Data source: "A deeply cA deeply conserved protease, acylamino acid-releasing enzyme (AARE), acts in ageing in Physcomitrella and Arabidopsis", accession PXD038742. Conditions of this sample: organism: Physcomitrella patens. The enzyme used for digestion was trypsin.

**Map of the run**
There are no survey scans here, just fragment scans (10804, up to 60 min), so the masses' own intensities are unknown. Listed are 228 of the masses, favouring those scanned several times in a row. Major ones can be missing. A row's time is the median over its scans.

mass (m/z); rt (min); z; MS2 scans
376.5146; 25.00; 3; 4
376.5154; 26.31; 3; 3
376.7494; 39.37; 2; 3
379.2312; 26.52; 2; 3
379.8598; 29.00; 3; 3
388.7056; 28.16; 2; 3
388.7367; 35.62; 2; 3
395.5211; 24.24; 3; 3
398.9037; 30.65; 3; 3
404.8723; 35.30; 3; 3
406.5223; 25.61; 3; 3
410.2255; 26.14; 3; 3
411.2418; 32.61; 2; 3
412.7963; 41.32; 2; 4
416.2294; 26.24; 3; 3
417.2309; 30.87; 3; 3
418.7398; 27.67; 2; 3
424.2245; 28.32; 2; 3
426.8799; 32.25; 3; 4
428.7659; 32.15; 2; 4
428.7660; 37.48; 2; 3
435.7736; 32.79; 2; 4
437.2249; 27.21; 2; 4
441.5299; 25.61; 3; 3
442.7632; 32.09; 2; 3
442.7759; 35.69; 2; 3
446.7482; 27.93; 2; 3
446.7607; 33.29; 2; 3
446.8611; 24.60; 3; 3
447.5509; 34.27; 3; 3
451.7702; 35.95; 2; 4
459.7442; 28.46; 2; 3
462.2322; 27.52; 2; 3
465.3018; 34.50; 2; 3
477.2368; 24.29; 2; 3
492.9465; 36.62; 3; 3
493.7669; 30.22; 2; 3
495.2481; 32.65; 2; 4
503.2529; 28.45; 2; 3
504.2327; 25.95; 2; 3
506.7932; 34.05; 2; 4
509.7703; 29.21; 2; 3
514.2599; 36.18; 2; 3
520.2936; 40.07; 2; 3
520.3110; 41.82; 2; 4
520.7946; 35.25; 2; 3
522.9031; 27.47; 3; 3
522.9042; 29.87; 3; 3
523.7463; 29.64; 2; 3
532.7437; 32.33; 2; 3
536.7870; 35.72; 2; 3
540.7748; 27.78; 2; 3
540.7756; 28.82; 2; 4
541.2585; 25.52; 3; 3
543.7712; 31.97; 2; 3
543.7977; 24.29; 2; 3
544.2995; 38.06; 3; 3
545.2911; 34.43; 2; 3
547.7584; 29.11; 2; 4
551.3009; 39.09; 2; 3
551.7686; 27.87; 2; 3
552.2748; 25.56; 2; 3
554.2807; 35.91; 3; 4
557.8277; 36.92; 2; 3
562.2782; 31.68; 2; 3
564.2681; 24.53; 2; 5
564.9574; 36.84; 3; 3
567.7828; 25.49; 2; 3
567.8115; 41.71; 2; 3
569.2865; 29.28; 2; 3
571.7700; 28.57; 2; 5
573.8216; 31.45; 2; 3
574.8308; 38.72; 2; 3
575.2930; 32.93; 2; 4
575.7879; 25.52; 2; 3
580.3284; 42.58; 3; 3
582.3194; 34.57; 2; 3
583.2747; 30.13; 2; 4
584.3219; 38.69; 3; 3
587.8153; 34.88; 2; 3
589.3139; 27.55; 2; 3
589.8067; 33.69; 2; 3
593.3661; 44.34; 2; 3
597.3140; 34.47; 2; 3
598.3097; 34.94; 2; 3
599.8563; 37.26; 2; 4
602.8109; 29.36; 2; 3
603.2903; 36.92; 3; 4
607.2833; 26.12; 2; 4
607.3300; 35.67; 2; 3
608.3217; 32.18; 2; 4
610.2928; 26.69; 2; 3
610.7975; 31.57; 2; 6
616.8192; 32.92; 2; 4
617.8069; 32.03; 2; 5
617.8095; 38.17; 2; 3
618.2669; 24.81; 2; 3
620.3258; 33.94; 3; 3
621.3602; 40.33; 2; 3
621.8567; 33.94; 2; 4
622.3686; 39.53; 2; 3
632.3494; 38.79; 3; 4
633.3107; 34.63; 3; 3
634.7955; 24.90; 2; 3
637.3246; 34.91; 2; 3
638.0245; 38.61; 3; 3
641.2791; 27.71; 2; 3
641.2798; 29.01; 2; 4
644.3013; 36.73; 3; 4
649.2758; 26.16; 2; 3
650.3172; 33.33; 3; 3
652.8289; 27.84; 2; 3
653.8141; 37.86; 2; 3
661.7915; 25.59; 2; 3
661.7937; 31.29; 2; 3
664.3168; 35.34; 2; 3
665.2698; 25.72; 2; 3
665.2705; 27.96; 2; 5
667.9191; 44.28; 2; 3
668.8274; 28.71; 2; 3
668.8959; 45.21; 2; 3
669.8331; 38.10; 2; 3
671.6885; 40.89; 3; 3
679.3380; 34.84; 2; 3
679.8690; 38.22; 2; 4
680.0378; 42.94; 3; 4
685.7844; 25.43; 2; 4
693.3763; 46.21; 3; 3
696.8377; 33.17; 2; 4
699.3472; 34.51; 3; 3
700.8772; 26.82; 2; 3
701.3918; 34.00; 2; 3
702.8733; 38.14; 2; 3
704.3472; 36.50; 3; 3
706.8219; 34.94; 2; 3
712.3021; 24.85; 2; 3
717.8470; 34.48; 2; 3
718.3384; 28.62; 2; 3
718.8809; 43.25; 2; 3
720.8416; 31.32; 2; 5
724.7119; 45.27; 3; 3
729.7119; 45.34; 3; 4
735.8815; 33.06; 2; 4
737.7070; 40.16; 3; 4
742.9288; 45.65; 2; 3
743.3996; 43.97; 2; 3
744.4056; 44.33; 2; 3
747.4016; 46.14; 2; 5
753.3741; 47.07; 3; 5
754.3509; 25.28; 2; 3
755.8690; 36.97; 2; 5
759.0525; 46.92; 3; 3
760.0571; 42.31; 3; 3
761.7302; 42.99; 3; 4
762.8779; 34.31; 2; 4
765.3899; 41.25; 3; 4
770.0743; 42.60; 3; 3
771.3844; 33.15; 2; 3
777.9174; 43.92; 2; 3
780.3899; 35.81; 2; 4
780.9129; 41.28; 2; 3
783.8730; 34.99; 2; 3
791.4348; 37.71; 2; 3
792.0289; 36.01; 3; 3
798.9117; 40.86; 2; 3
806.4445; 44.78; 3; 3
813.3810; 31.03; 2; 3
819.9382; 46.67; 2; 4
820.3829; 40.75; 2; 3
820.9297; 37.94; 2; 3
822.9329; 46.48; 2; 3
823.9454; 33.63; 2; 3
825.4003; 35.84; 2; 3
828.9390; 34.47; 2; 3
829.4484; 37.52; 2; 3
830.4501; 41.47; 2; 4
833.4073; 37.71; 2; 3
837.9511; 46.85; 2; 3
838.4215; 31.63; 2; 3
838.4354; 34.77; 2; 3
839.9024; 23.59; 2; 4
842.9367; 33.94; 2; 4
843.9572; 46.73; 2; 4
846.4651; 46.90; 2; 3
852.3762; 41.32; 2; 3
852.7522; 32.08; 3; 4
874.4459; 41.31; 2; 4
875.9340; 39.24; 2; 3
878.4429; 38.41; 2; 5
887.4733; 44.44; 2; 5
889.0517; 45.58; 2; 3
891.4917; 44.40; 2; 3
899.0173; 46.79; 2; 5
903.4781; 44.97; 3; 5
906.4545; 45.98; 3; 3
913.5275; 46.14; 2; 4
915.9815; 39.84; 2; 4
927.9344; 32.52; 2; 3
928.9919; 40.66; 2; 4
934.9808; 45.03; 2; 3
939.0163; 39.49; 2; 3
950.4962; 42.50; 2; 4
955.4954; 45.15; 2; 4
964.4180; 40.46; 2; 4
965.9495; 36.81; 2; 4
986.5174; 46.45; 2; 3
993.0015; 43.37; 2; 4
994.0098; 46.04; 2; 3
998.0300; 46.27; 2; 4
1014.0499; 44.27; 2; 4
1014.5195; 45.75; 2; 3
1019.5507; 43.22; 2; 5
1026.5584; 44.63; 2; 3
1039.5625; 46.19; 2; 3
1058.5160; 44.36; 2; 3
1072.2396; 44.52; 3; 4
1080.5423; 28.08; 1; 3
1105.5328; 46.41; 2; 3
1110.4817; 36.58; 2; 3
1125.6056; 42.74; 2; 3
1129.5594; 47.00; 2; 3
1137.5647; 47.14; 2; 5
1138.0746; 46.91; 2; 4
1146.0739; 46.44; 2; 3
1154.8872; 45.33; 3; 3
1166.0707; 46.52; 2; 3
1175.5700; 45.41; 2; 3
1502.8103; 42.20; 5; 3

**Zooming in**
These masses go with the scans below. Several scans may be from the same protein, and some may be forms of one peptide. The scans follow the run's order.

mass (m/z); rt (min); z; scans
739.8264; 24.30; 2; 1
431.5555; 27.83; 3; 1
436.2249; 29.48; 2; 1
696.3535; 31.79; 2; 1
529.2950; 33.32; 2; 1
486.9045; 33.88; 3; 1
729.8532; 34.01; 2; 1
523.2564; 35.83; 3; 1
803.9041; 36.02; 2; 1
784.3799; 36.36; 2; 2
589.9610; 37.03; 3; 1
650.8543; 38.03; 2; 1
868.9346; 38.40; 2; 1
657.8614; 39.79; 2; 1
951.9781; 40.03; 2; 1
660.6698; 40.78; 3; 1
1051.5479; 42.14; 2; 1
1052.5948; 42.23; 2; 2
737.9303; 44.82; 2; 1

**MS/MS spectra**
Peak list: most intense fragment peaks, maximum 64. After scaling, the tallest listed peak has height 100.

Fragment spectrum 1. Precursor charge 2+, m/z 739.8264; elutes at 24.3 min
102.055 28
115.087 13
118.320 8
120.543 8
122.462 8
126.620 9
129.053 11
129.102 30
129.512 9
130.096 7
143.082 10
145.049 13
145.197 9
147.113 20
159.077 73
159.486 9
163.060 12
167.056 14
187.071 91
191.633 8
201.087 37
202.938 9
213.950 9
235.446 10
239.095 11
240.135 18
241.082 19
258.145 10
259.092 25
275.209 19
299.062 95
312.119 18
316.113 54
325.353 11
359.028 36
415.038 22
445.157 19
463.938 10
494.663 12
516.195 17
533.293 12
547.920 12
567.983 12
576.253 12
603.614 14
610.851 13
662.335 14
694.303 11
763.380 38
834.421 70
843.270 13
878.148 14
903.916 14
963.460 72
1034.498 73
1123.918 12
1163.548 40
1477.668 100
Peak labels:
immonium E: 102.055
y1-H2O+: 129.102
y1+: 147.113
a2+: 159.077
b2+: 187.071
internal AE: 201.087
internal EK-H2O: 240.135
internal EE-H2O: 241.082
internal EK: 258.145
internal EE: 259.092
y2+: 275.209
b3+: 316.113
b4+: 445.157
b5+: 516.195
y4+: 533.293
y5+: 662.335
y6+: 763.380
y7+: 834.421
y8+: 963.460
y9+: 1034.498
y10+: 1163.548
Proposed peptides:
#1 DAEEAEATEEEKK - near certain
From: a variant or close relative of 40S ribosomal protein S8 (LOC112296049, A9TQV8, Physcomitrium patens)

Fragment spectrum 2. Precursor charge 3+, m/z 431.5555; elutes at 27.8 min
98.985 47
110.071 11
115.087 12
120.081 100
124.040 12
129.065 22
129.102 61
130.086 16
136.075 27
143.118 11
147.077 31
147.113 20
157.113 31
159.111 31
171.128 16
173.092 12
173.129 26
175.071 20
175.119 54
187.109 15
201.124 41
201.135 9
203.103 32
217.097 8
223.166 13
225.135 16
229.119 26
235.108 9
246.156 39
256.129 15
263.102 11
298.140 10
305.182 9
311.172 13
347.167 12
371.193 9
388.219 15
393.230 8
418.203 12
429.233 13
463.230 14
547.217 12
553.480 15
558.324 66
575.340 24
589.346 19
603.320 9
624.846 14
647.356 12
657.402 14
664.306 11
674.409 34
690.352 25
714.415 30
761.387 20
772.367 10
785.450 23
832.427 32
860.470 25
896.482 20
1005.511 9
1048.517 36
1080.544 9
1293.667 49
Peak labels: no ion series assigned
Proposed peptides: unassigned

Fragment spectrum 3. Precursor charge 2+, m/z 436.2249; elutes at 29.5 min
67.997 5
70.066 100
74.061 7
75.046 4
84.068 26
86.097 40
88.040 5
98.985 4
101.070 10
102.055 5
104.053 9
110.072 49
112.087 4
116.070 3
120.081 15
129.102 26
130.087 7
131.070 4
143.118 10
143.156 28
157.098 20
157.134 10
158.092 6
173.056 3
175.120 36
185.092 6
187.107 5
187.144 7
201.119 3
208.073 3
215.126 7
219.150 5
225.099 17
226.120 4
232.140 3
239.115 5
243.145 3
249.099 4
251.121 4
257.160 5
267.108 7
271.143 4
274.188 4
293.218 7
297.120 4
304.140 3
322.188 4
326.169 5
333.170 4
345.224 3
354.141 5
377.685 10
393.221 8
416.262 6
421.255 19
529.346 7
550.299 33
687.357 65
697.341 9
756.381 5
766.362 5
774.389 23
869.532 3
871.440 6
Peak labels: no ion series assigned
Proposed peptides: unidentified

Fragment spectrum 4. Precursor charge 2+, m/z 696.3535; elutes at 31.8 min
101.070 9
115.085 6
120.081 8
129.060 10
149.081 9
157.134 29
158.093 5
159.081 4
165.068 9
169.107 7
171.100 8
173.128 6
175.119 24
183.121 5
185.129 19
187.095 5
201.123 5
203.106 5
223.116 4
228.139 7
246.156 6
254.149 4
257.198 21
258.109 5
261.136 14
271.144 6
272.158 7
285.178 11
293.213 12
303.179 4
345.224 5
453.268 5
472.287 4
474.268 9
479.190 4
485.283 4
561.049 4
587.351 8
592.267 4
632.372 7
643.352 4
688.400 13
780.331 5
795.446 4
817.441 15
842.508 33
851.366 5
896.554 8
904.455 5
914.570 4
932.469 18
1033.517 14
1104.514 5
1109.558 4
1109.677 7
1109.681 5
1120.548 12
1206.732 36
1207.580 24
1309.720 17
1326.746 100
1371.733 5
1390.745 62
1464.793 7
Peak labels:
a2+: 157.134
y1-NH3+: 158.093
y1+: 175.119
b2+: 185.129
y2+: 246.156
b3-H2O+: 254.149
b3+: 272.158
y3+: 345.224
y4+: 474.268
y5+: 587.351
y6+: 688.400
y7+: 817.441
y8+: 932.469
y9+: 1033.517
y10+: 1120.548
y11+: 1207.580
Proposed peptides:
#1 ALSSTDETIEVAR - near certain
From: Uncharacterized protein (LOC112275595, A0A2K1IIZ8, Physcomitrium patens)

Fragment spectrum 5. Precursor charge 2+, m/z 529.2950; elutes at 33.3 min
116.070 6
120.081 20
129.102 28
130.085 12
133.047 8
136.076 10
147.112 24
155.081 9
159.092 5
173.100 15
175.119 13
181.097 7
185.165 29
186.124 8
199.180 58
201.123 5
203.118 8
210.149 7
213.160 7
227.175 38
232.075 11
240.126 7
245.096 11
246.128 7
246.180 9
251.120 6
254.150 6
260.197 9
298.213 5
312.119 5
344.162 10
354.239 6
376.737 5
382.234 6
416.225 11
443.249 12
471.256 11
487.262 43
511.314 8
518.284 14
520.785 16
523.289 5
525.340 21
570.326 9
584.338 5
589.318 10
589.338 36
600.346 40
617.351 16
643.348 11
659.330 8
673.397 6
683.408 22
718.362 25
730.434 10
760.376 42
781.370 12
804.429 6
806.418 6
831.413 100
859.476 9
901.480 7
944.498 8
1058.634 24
Peak labels:
y2-H2O+: 155.081
a2+: 199.180
b2+: 227.175
b3+: 298.213
y4+: 416.225
b8++: 443.249
y5+: 487.262
p-NH3++: 520.785
y6+: 600.346
y7+: 760.376
y8+: 831.413
y9+: 944.498
Proposed peptides:
#1 LLAC[Carbamidomethyl]IASRPG - near certain
From: 40S ribosomal protein S8 (LOC112296049, A9TQV8, Physcomitrium patens)

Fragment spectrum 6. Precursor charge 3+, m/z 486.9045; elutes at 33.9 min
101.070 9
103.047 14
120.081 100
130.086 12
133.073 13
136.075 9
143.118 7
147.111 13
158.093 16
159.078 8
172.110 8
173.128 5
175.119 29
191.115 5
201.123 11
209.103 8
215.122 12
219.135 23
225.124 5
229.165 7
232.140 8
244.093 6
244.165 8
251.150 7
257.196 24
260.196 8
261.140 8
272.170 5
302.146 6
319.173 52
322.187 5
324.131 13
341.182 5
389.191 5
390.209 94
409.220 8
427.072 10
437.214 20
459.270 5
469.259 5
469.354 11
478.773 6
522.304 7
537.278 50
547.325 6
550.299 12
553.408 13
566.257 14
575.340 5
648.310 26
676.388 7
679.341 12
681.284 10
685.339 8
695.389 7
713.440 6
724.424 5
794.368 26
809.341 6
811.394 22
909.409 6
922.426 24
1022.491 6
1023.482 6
Peak labels:
immonium Q: 101.070
immonium F: 120.081
y1-NH3+: 158.093
internal AS: 159.078
y1+: 175.119
a2+: 201.123
internal AH: 209.103
y2+: 232.140
internal DQ: 244.093
internal HL: 251.150
y3-NH3+: 302.146
y3+: 319.173
internal AHL: 322.187
internal DAH: 324.131
y4+: 390.209
a4+: 409.220
b4+: 437.214
a5+: 522.304
y5+: 537.278
b5+: 550.299
y6-NH3+: 648.310
b6+: 679.341
b7+: 794.368
y8+: 909.409
b8+: 922.426
y9+: 1022.491
Proposed peptides:
#1 LDAHLEDQFASGR - near certain
From: a variant or close relative of 40S ribosomal protein S8 (LOC112296049, A9TQV8, Physcomitrium patens)

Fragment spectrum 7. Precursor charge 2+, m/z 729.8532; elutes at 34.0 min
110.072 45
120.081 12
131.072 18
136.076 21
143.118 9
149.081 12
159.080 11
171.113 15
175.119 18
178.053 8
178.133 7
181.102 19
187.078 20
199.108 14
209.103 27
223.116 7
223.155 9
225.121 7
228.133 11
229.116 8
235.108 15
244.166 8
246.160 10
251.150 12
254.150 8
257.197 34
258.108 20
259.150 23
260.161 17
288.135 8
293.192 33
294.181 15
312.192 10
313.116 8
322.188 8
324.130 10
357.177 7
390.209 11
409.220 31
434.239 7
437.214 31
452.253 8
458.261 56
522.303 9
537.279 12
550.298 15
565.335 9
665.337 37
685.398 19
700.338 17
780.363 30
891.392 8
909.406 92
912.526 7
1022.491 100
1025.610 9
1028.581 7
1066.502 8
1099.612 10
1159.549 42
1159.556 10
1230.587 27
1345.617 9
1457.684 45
Same neutral mass as scan 6, in a different charge state and at about the same time. Shared peaks include that scan's b4+, b5+, y1+, y4+, y5+, y8+ and y9+.
Peak labels:
immonium H: 110.072
immonium F: 120.081
y1+: 175.119
internal AH: 209.103
internal HL-CO: 223.155
b2+: 229.116
internal HL: 251.150
internal AHL: 322.188
internal DAH: 324.130
y4+: 390.209
a4+: 409.220
b4+: 437.214
a5+: 522.303
y5+: 537.279
b5+: 550.298
y6+: 665.337
y7+: 780.363
y8-H2O+: 891.392
y8+: 909.406
y9+: 1022.491
y10+: 1159.549
y11+: 1230.587
y12+: 1345.617
Proposed peptides:
#1 LDAHLEDQFASGR - near certain
From: a variant or close relative of 40S ribosomal protein S8 (LOC112296049, A9TQV8, Physcomitrium patens)

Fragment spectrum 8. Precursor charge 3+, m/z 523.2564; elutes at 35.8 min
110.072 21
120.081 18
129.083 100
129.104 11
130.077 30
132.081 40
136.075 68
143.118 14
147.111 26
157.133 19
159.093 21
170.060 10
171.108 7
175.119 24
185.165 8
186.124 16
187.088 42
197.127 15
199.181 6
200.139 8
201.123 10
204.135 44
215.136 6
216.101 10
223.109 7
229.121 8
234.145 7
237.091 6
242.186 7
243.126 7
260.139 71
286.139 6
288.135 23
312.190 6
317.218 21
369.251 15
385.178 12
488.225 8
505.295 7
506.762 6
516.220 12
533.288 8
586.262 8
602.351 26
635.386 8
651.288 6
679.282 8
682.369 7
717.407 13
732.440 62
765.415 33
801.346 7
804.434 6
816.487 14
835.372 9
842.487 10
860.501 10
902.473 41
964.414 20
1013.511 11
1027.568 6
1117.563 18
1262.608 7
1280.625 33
Peak labels:
immonium H: 110.072
y1-H2O+: 129.104
immonium Y: 136.075
y1+: 147.111
immonium W: 159.093
y2-H2O+: 186.124
internal VE-CO: 201.123
y2+: 204.135
internal VE: 229.121
a2+: 260.139
internal GVE: 286.139
b2+: 288.135
y3+: 317.218
y9-H2O++: 506.762
internal YSQH: 516.220
y6+: 602.351
y7+: 765.415
y8+: 902.473
y9-NH3+: 1013.511
y10+: 1117.563
y11-H2O+: 1262.608
y11+: 1280.625
Proposed peptides:
#1 TWYSQHYGVEIGK - near certain
From: 40S ribosomal protein S8 (LOC112296049, A9TQV8, Physcomitrium patens)

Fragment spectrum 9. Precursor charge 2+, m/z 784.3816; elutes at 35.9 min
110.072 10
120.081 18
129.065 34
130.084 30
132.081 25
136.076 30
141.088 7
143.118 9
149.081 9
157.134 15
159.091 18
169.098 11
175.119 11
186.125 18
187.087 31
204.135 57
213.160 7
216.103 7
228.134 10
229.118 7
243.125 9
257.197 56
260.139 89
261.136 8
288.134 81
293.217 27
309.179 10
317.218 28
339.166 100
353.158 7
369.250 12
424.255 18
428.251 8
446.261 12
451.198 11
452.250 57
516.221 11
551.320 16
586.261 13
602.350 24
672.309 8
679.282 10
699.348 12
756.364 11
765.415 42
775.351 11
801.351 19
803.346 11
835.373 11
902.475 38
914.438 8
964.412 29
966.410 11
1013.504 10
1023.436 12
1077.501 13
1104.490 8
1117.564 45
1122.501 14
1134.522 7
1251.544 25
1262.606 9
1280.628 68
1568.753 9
The same neutral mass as scan 8, in a different charge state and at about the same time. The peaks in common include that scan's b2+, y2+, y3+, y6+, y7+, y8+, y10+ and y11+.
Peak labels:
immonium H: 110.072
y1-NH3+: 130.084
immonium Y: 136.076
immonium W: 159.091
y2-H2O+: 186.125
y2+: 204.135
internal VE: 229.118
a2+: 260.139
b2+: 288.134
y3+: 317.218
internal SQH: 353.158
y4-H2O+: 428.251
y4+: 446.261
b3+: 451.198
internal YSQH: 516.221
y6+: 602.350
y7+: 765.415
a6+: 775.351
b6+: 803.346
y8+: 902.475
b7+: 966.410
y9-NH3+: 1013.504
b8+: 1023.436
b9-H2O+: 1104.490
y10+: 1117.564
b9+: 1122.501
b10+: 1251.544
y11-H2O+: 1262.606
y11+: 1280.628
Proposed peptides:
#1 TWYSQHYGVEIGK - near certain
From: 40S ribosomal protein S8 (LOC112296049, A9TQV8, Physcomitrium patens)

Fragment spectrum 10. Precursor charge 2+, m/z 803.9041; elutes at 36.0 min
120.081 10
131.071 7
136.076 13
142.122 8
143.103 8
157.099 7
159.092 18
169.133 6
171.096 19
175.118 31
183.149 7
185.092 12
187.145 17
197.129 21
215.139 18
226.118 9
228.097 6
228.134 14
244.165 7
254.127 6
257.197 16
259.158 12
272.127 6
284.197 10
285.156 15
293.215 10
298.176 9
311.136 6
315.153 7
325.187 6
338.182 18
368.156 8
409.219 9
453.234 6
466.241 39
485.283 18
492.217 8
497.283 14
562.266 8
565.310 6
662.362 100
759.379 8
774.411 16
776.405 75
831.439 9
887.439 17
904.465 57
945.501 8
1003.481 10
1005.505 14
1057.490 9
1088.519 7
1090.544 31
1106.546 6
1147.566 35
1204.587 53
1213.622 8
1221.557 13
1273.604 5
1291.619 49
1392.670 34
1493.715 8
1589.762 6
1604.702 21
Peak labels:
immonium Y: 136.076
internal VG: 157.099
immonium W: 159.092
y1+: 175.118
a2+: 187.145
b2-H2O+: 197.129
b2+: 215.139
internal VGA: 228.134
b3-H2O+: 298.176
internal PVGA: 325.187
y2+: 338.182
y3+: 409.219
y4+: 466.241
y5+: 565.310
y6+: 662.362
y7-NH3+: 759.379
y7+: 776.405
y8-NH3+: 887.439
y8+: 904.465
y9+: 1090.544
y10+: 1147.566
y11+: 1204.587
y12-H2O+: 1273.604
y12+: 1291.619
y13+: 1392.670
y14+: 1493.715
Proposed peptides:
#1 ITTSGGWQNPVGAYR - near certain
From: Uncharacterized protein (LOC112288087, A0A2K1JXR7, Physcomitrium patens)

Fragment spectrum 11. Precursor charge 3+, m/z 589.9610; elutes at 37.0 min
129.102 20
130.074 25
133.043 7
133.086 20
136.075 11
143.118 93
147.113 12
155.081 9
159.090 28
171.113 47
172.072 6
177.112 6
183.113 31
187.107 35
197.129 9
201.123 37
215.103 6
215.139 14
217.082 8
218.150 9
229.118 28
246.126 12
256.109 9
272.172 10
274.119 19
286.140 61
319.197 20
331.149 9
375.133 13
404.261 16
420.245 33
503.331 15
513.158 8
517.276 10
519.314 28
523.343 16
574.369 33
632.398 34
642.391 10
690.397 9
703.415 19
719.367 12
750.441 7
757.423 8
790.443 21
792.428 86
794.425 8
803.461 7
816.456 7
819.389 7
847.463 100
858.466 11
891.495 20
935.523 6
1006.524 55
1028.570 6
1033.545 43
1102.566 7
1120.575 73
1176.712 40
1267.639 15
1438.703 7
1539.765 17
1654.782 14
Peak labels:
y1-H2O+: 129.102
y1+: 147.113
immonium W: 159.090
a2+: 201.123
b2+: 229.118
y3+: 404.261
y4+: 503.331
y9++: 517.276
y5+: 574.369
y6+: 703.415
y7+: 790.443
y15-NH3++: 819.389
y8+: 847.463
y9+: 1033.545
y10-H2O+: 1102.566
y10+: 1120.575
y11+: 1267.639
y13+: 1438.703
y14+: 1539.765
y15+: 1654.782
Proposed peptides:
#1 LDTGNFSWGSEAVTRK - near certain
From: 40S ribosomal protein S8 (LOC112296049, A9TQV8, Physcomitrium patens)
Probable second peptide in the scan: GLDVC[Carbamidomethyl]IVTTAK (2+, m/z 588.82): b2+ 171.113, y2+ 218.150, b3+ 286.140, y3+ 319.197, y4+ 420.245, y5+ 519.314, y6+ 632.398, y7+ 792.428, y8+ 891.495, y9+ 1006.524

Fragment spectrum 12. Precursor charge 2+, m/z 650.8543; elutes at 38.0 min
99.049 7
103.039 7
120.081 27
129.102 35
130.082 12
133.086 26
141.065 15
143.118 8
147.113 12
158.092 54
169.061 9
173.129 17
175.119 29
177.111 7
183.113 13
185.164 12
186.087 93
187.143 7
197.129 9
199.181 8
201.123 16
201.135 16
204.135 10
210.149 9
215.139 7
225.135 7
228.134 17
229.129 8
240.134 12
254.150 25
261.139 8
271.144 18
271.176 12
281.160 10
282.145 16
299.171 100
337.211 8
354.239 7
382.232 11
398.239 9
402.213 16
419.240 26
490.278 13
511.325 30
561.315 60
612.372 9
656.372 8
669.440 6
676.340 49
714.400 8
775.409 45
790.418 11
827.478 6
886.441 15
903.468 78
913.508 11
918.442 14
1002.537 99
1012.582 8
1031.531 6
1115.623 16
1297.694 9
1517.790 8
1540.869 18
Peak labels:
immonium F: 120.081
a2+: 158.092
b2-NH3+: 169.061
y1+: 175.119
b2+: 186.087
internal VQ: 228.134
internal AAP: 240.134
a3+: 271.176
b3-H2O+: 281.160
b3-NH3+: 282.145
b3+: 299.171
b4+: 398.239
y3-NH3+: 402.213
y3+: 419.240
y4+: 490.278
y5+: 561.315
y6+: 676.340
y7+: 775.409
y8-NH3+: 886.441
y8+: 903.468
y9+: 1002.537
y10+: 1115.623
Proposed peptides:
#1 NAIVQVDAAPFR - near certain
From: a variant or close relative of 40S ribosomal protein S8 (LOC112296049, A9TQV8, Physcomitrium patens)

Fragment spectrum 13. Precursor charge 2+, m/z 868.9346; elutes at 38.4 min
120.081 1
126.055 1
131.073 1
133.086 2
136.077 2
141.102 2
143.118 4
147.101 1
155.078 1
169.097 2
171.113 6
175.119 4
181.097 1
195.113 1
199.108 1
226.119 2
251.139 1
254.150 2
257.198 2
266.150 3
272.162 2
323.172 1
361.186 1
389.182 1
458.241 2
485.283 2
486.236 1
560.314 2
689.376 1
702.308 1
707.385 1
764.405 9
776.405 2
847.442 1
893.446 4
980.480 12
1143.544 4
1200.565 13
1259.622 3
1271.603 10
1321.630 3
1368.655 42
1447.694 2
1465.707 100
Peak labels:
immonium F: 120.081
immonium Y: 136.077
internal PA-CO: 141.102
a2+: 143.118
internal PA: 169.097
b2+: 171.113
y1+: 175.119
internal TP-H2O: 181.097
internal PP: 195.113
internal TP: 199.108
internal PAG: 226.119
b3-H2O+: 254.150
internal PPA: 266.150
b3+: 272.162
internal PPAG: 323.172
internal PAGY: 389.182
internal PPAGY: 486.236
y5+: 560.314
y6-H2O+: 689.376
y6+: 707.385
y7+: 764.405
y8+: 893.446
y9+: 980.480
y10+: 1143.544
y11+: 1200.565
y12+: 1271.603
y13+: 1368.655
y14-H2O+: 1447.694
y14+: 1465.707
Proposed peptides:
#1 GLTPPAGYSEGFTGNLR - near certain
From: Uncharacterized protein (LOC112288087, A0A2K1JXR7, Physcomitrium patens)

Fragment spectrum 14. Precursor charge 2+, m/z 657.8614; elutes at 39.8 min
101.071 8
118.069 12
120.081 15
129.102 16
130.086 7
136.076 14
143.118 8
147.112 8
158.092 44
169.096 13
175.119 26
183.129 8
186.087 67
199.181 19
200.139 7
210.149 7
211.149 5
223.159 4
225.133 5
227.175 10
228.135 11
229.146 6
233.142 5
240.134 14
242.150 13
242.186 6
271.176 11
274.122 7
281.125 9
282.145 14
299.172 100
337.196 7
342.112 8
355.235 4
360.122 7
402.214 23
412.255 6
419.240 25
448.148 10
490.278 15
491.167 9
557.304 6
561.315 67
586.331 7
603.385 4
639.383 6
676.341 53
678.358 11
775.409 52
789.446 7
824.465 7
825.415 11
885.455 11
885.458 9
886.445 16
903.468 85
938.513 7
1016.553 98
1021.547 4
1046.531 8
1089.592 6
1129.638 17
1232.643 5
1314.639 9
Peak labels:
immonium Q: 101.071
immonium F: 120.081
a2+: 158.092
internal AP: 169.096
y1+: 175.119
b2+: 186.087
internal II-CO: 199.181
internal QV-CO: 200.139
internal II: 227.175
internal QV: 228.135
internal AAP: 240.134
internal IQ: 242.150
a3+: 271.176
b3-NH3+: 282.145
b3+: 299.172
internal IIQ: 355.235
y3-NH3+: 402.214
b4+: 412.255
y3+: 419.240
y4+: 490.278
y5+: 561.315
b6+: 639.383
y6+: 676.341
y7+: 775.409
y8-H2O+: 885.458
y8-NH3+: 886.445
y8+: 903.468
y9+: 1016.553
y10+: 1129.638
Proposed peptides:
#1 NAIIQVDAAPFR - near certain
From: 40S ribosomal protein S8 (LOC112296049, A9TQV8, Physcomitrium patens)

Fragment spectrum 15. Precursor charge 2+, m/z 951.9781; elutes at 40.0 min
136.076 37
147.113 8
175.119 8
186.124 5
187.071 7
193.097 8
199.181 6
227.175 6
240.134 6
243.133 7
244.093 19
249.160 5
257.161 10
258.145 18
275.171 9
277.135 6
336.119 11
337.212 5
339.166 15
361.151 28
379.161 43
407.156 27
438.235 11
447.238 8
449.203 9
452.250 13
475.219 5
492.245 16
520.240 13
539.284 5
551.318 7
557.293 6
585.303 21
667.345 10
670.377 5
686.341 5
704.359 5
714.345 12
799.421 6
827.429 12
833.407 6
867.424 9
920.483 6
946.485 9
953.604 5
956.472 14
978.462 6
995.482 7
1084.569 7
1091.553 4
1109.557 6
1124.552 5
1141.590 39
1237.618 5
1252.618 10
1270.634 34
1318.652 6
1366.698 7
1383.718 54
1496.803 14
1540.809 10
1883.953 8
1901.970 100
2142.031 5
Peak labels:
immonium Y: 136.076
y1+: 147.113
internal GK: 186.124
b2+: 187.071
internal IL-CO: 199.181
internal IL: 227.175
internal LE: 243.133
b3+: 244.093
y2-H2O+: 257.161
y2-NH3+: 258.145
y2+: 275.171
internal DGY: 336.119
a4+: 379.161
b4+: 407.156
y3+: 438.235
internal DGYI: 449.203
a5+: 492.245
b5+: 520.240
y4+: 585.303
y5+: 714.345
y6+: 827.429
y7+: 956.472
y8+: 1084.569
y9-NH3+: 1124.552
y9+: 1141.590
y10-H2O+: 1252.618
y10+: 1270.634
b12+: 1318.652
y11-NH3+: 1366.698
y11+: 1383.718
y12+: 1496.803
Proposed peptides:
#1 ADGYILEGKELEFYQK - near certain
From: 40S ribosomal protein S8 (LOC112296049, A9TQV8, Physcomitrium patens)

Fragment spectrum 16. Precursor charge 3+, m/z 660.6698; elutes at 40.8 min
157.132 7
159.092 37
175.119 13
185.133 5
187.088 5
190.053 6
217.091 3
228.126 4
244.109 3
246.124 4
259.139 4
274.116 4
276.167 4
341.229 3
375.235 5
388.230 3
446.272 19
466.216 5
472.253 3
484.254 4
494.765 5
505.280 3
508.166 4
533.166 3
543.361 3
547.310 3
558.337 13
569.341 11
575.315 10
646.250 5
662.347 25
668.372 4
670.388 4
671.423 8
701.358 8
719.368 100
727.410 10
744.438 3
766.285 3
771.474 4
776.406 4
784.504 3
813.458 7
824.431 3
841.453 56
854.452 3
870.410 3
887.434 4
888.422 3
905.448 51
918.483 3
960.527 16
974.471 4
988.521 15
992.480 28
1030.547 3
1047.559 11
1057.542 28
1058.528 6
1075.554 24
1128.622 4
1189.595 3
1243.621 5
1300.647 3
Peak labels:
a2+: 157.132
immonium W: 159.092
y1+: 175.119
internal WG: 244.109
y2-NH3+: 259.139
y2+: 276.167
b3+: 341.229
y3+: 375.235
y4+: 446.272
b9++: 494.765
b5+: 569.341
y5+: 575.315
y6+: 662.347
b6+: 670.388
y7-H2O+: 701.358
y7+: 719.368
b7+: 727.410
a8+: 813.458
b8-NH3+: 824.431
b8+: 841.453
y8-H2O+: 887.434
y8-NH3+: 888.422
y8+: 905.448
a9+: 960.527
y9-H2O+: 974.471
b9+: 988.521
y9+: 992.480
a10+: 1047.559
b10-H2O+: 1057.542
b10-NH3+: 1058.528
b10+: 1075.554
b11-H2O+: 1243.621
b12-H2O+: 1300.647
Proposed peptides:
#1 ALRLDTGNFSWGSEAVTR - near certain
From: 40S ribosomal protein S8 (LOC112296049, A9TQV8, Physcomitrium patens)

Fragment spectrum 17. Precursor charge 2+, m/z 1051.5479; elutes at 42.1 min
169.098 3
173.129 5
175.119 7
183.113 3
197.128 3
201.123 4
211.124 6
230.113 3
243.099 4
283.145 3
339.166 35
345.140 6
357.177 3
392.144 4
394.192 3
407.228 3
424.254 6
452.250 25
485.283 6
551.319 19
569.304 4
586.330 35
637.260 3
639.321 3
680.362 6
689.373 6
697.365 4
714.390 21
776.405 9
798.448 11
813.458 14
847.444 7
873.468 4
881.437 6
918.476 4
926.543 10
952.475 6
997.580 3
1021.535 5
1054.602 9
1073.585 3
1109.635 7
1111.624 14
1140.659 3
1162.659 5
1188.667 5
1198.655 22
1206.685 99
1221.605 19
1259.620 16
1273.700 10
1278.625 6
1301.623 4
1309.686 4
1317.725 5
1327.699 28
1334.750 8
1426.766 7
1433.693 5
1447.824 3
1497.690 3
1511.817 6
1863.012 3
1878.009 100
Peak labels:
y1+: 175.119
a2+: 283.145
internal TQD: 345.140
internal QDL: 357.177
b5-H2O+: 637.260
y7+: 798.448
y10+: 1109.635
y11-H2O+: 1188.667
y11+: 1206.685
y12-NH3+: 1317.725
y12+: 1334.750
y13+: 1447.824
Proposed peptides:
#1 FYTQDLQPPTLPQSLTPR - very likely
From: Uncharacterized protein (LOC112288087, A0A2K1JXR7, Physcomitrium patens)

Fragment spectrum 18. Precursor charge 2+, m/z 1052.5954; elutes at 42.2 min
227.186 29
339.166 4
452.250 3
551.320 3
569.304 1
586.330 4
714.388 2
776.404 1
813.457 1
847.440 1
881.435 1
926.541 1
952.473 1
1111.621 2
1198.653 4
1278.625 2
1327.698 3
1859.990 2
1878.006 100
Peak labels: no ion series assigned
Proposed peptides: no reliable match

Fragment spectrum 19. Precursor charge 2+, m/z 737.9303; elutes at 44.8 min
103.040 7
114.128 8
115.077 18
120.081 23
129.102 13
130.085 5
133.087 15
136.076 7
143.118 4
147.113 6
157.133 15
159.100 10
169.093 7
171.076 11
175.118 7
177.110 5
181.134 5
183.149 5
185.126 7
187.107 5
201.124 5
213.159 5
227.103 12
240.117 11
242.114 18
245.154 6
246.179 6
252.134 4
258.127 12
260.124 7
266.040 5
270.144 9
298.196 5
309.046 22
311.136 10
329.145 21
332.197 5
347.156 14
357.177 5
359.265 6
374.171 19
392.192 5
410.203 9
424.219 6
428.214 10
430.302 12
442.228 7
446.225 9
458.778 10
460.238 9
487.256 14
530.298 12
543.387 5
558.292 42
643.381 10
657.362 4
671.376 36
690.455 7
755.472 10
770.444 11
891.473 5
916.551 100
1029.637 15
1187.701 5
Peak labels:
immonium F: 120.081
y1-H2O+: 129.102
y1-NH3+: 130.085
y1+: 147.113
b2+: 187.107
internal TSA-H2O: 242.114
y2+: 246.179
internal TSA: 260.124
b3-H2O+: 270.144
internal FLA: 332.197
internal STSA: 347.156
b4-H2O+: 357.177
y3+: 359.265
internal PEF: 374.171
b5-H2O+: 428.214
y4+: 430.302
b5+: 446.225
y8++: 458.778
internal IPEF: 487.256
y5+: 543.387
internal PEFLA: 558.292
internal PEFLAI: 671.376
y6+: 690.455
y8+: 916.551
y9+: 1029.637
y11+: 1187.701
Proposed peptides:
#1 VSTSAIPEFLAIVK - near certain
From: Uncharacterized protein (LOC112288087, A0A2K1JXR7, Physcomitrium patens)

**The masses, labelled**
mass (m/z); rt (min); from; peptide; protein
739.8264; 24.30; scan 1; DAEEAEATEEEKK; a variant or close relative of 40S ribosomal protein S8 (A9TQV8)
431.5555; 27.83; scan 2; unlabelled; -
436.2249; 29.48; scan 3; unlabelled; -
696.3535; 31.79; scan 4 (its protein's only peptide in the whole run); ALSSTDETIEVAR; Uncharacterized protein (A0A2K1IIZ8) (rests on one peptide)
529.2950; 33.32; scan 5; LLAC[Carbamidomethyl]IASRPG; 40S ribosomal protein S8 (A9TQV8)
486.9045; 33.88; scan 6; LDAHLEDQFASGR; a variant or close relative of 40S ribosomal protein S8 (A9TQV8)
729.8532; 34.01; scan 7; LDAHLEDQFASGR; a variant or close relative of 40S ribosomal protein S8 (A9TQV8)
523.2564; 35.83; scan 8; TWYSQHYGVEIGK; 40S ribosomal protein S8 (A9TQV8)
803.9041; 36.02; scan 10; ITTSGGWQNPVGAYR; Uncharacterized protein (A0A2K1JXR7)
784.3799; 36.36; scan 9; TWYSQHYGVEIGK; 40S ribosomal protein S8 (A9TQV8)
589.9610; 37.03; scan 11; LDTGNFSWGSEAVTRK; 40S ribosomal protein S8 (A9TQV8)
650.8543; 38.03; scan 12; NAIVQVDAAPFR; a variant or close relative of 40S ribosomal protein S8 (A9TQV8)
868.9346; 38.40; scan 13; GLTPPAGYSEGFTGNLR; Uncharacterized protein (A0A2K1JXR7)
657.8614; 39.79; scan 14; NAIIQVDAAPFR; 40S ribosomal protein S8 (A9TQV8)
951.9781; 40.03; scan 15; ADGYILEGKELEFYQK; 40S ribosomal protein S8 (A9TQV8)
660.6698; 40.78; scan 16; ALRLDTGNFSWGSEAVTR; 40S ribosomal protein S8 (A9TQV8)
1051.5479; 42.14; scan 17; FYTQDLQPPTLPQSLTPR; Uncharacterized protein (A0A2K1JXR7)
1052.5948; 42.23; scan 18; unlabelled; -
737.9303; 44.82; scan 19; VSTSAIPEFLAIVK; Uncharacterized protein (A0A2K1JXR7)

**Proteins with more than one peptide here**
- Scans 1, 5, 6, 7, 8, 9, 11, 12, 14, 15 and 16: 9 peptides of 40S ribosomal protein S8 (LOC112296049, A9TQV8, Physcomitrium patens) or of its close relatives.
- Scans 10, 13, 17 and 19: 4 peptides of Uncharacterized protein (LOC112288087, A0A2K1JXR7, Physcomitrium patens). These scans cover residues 31-47, 124-137, 184-201 and 292-306 of its 342 residues.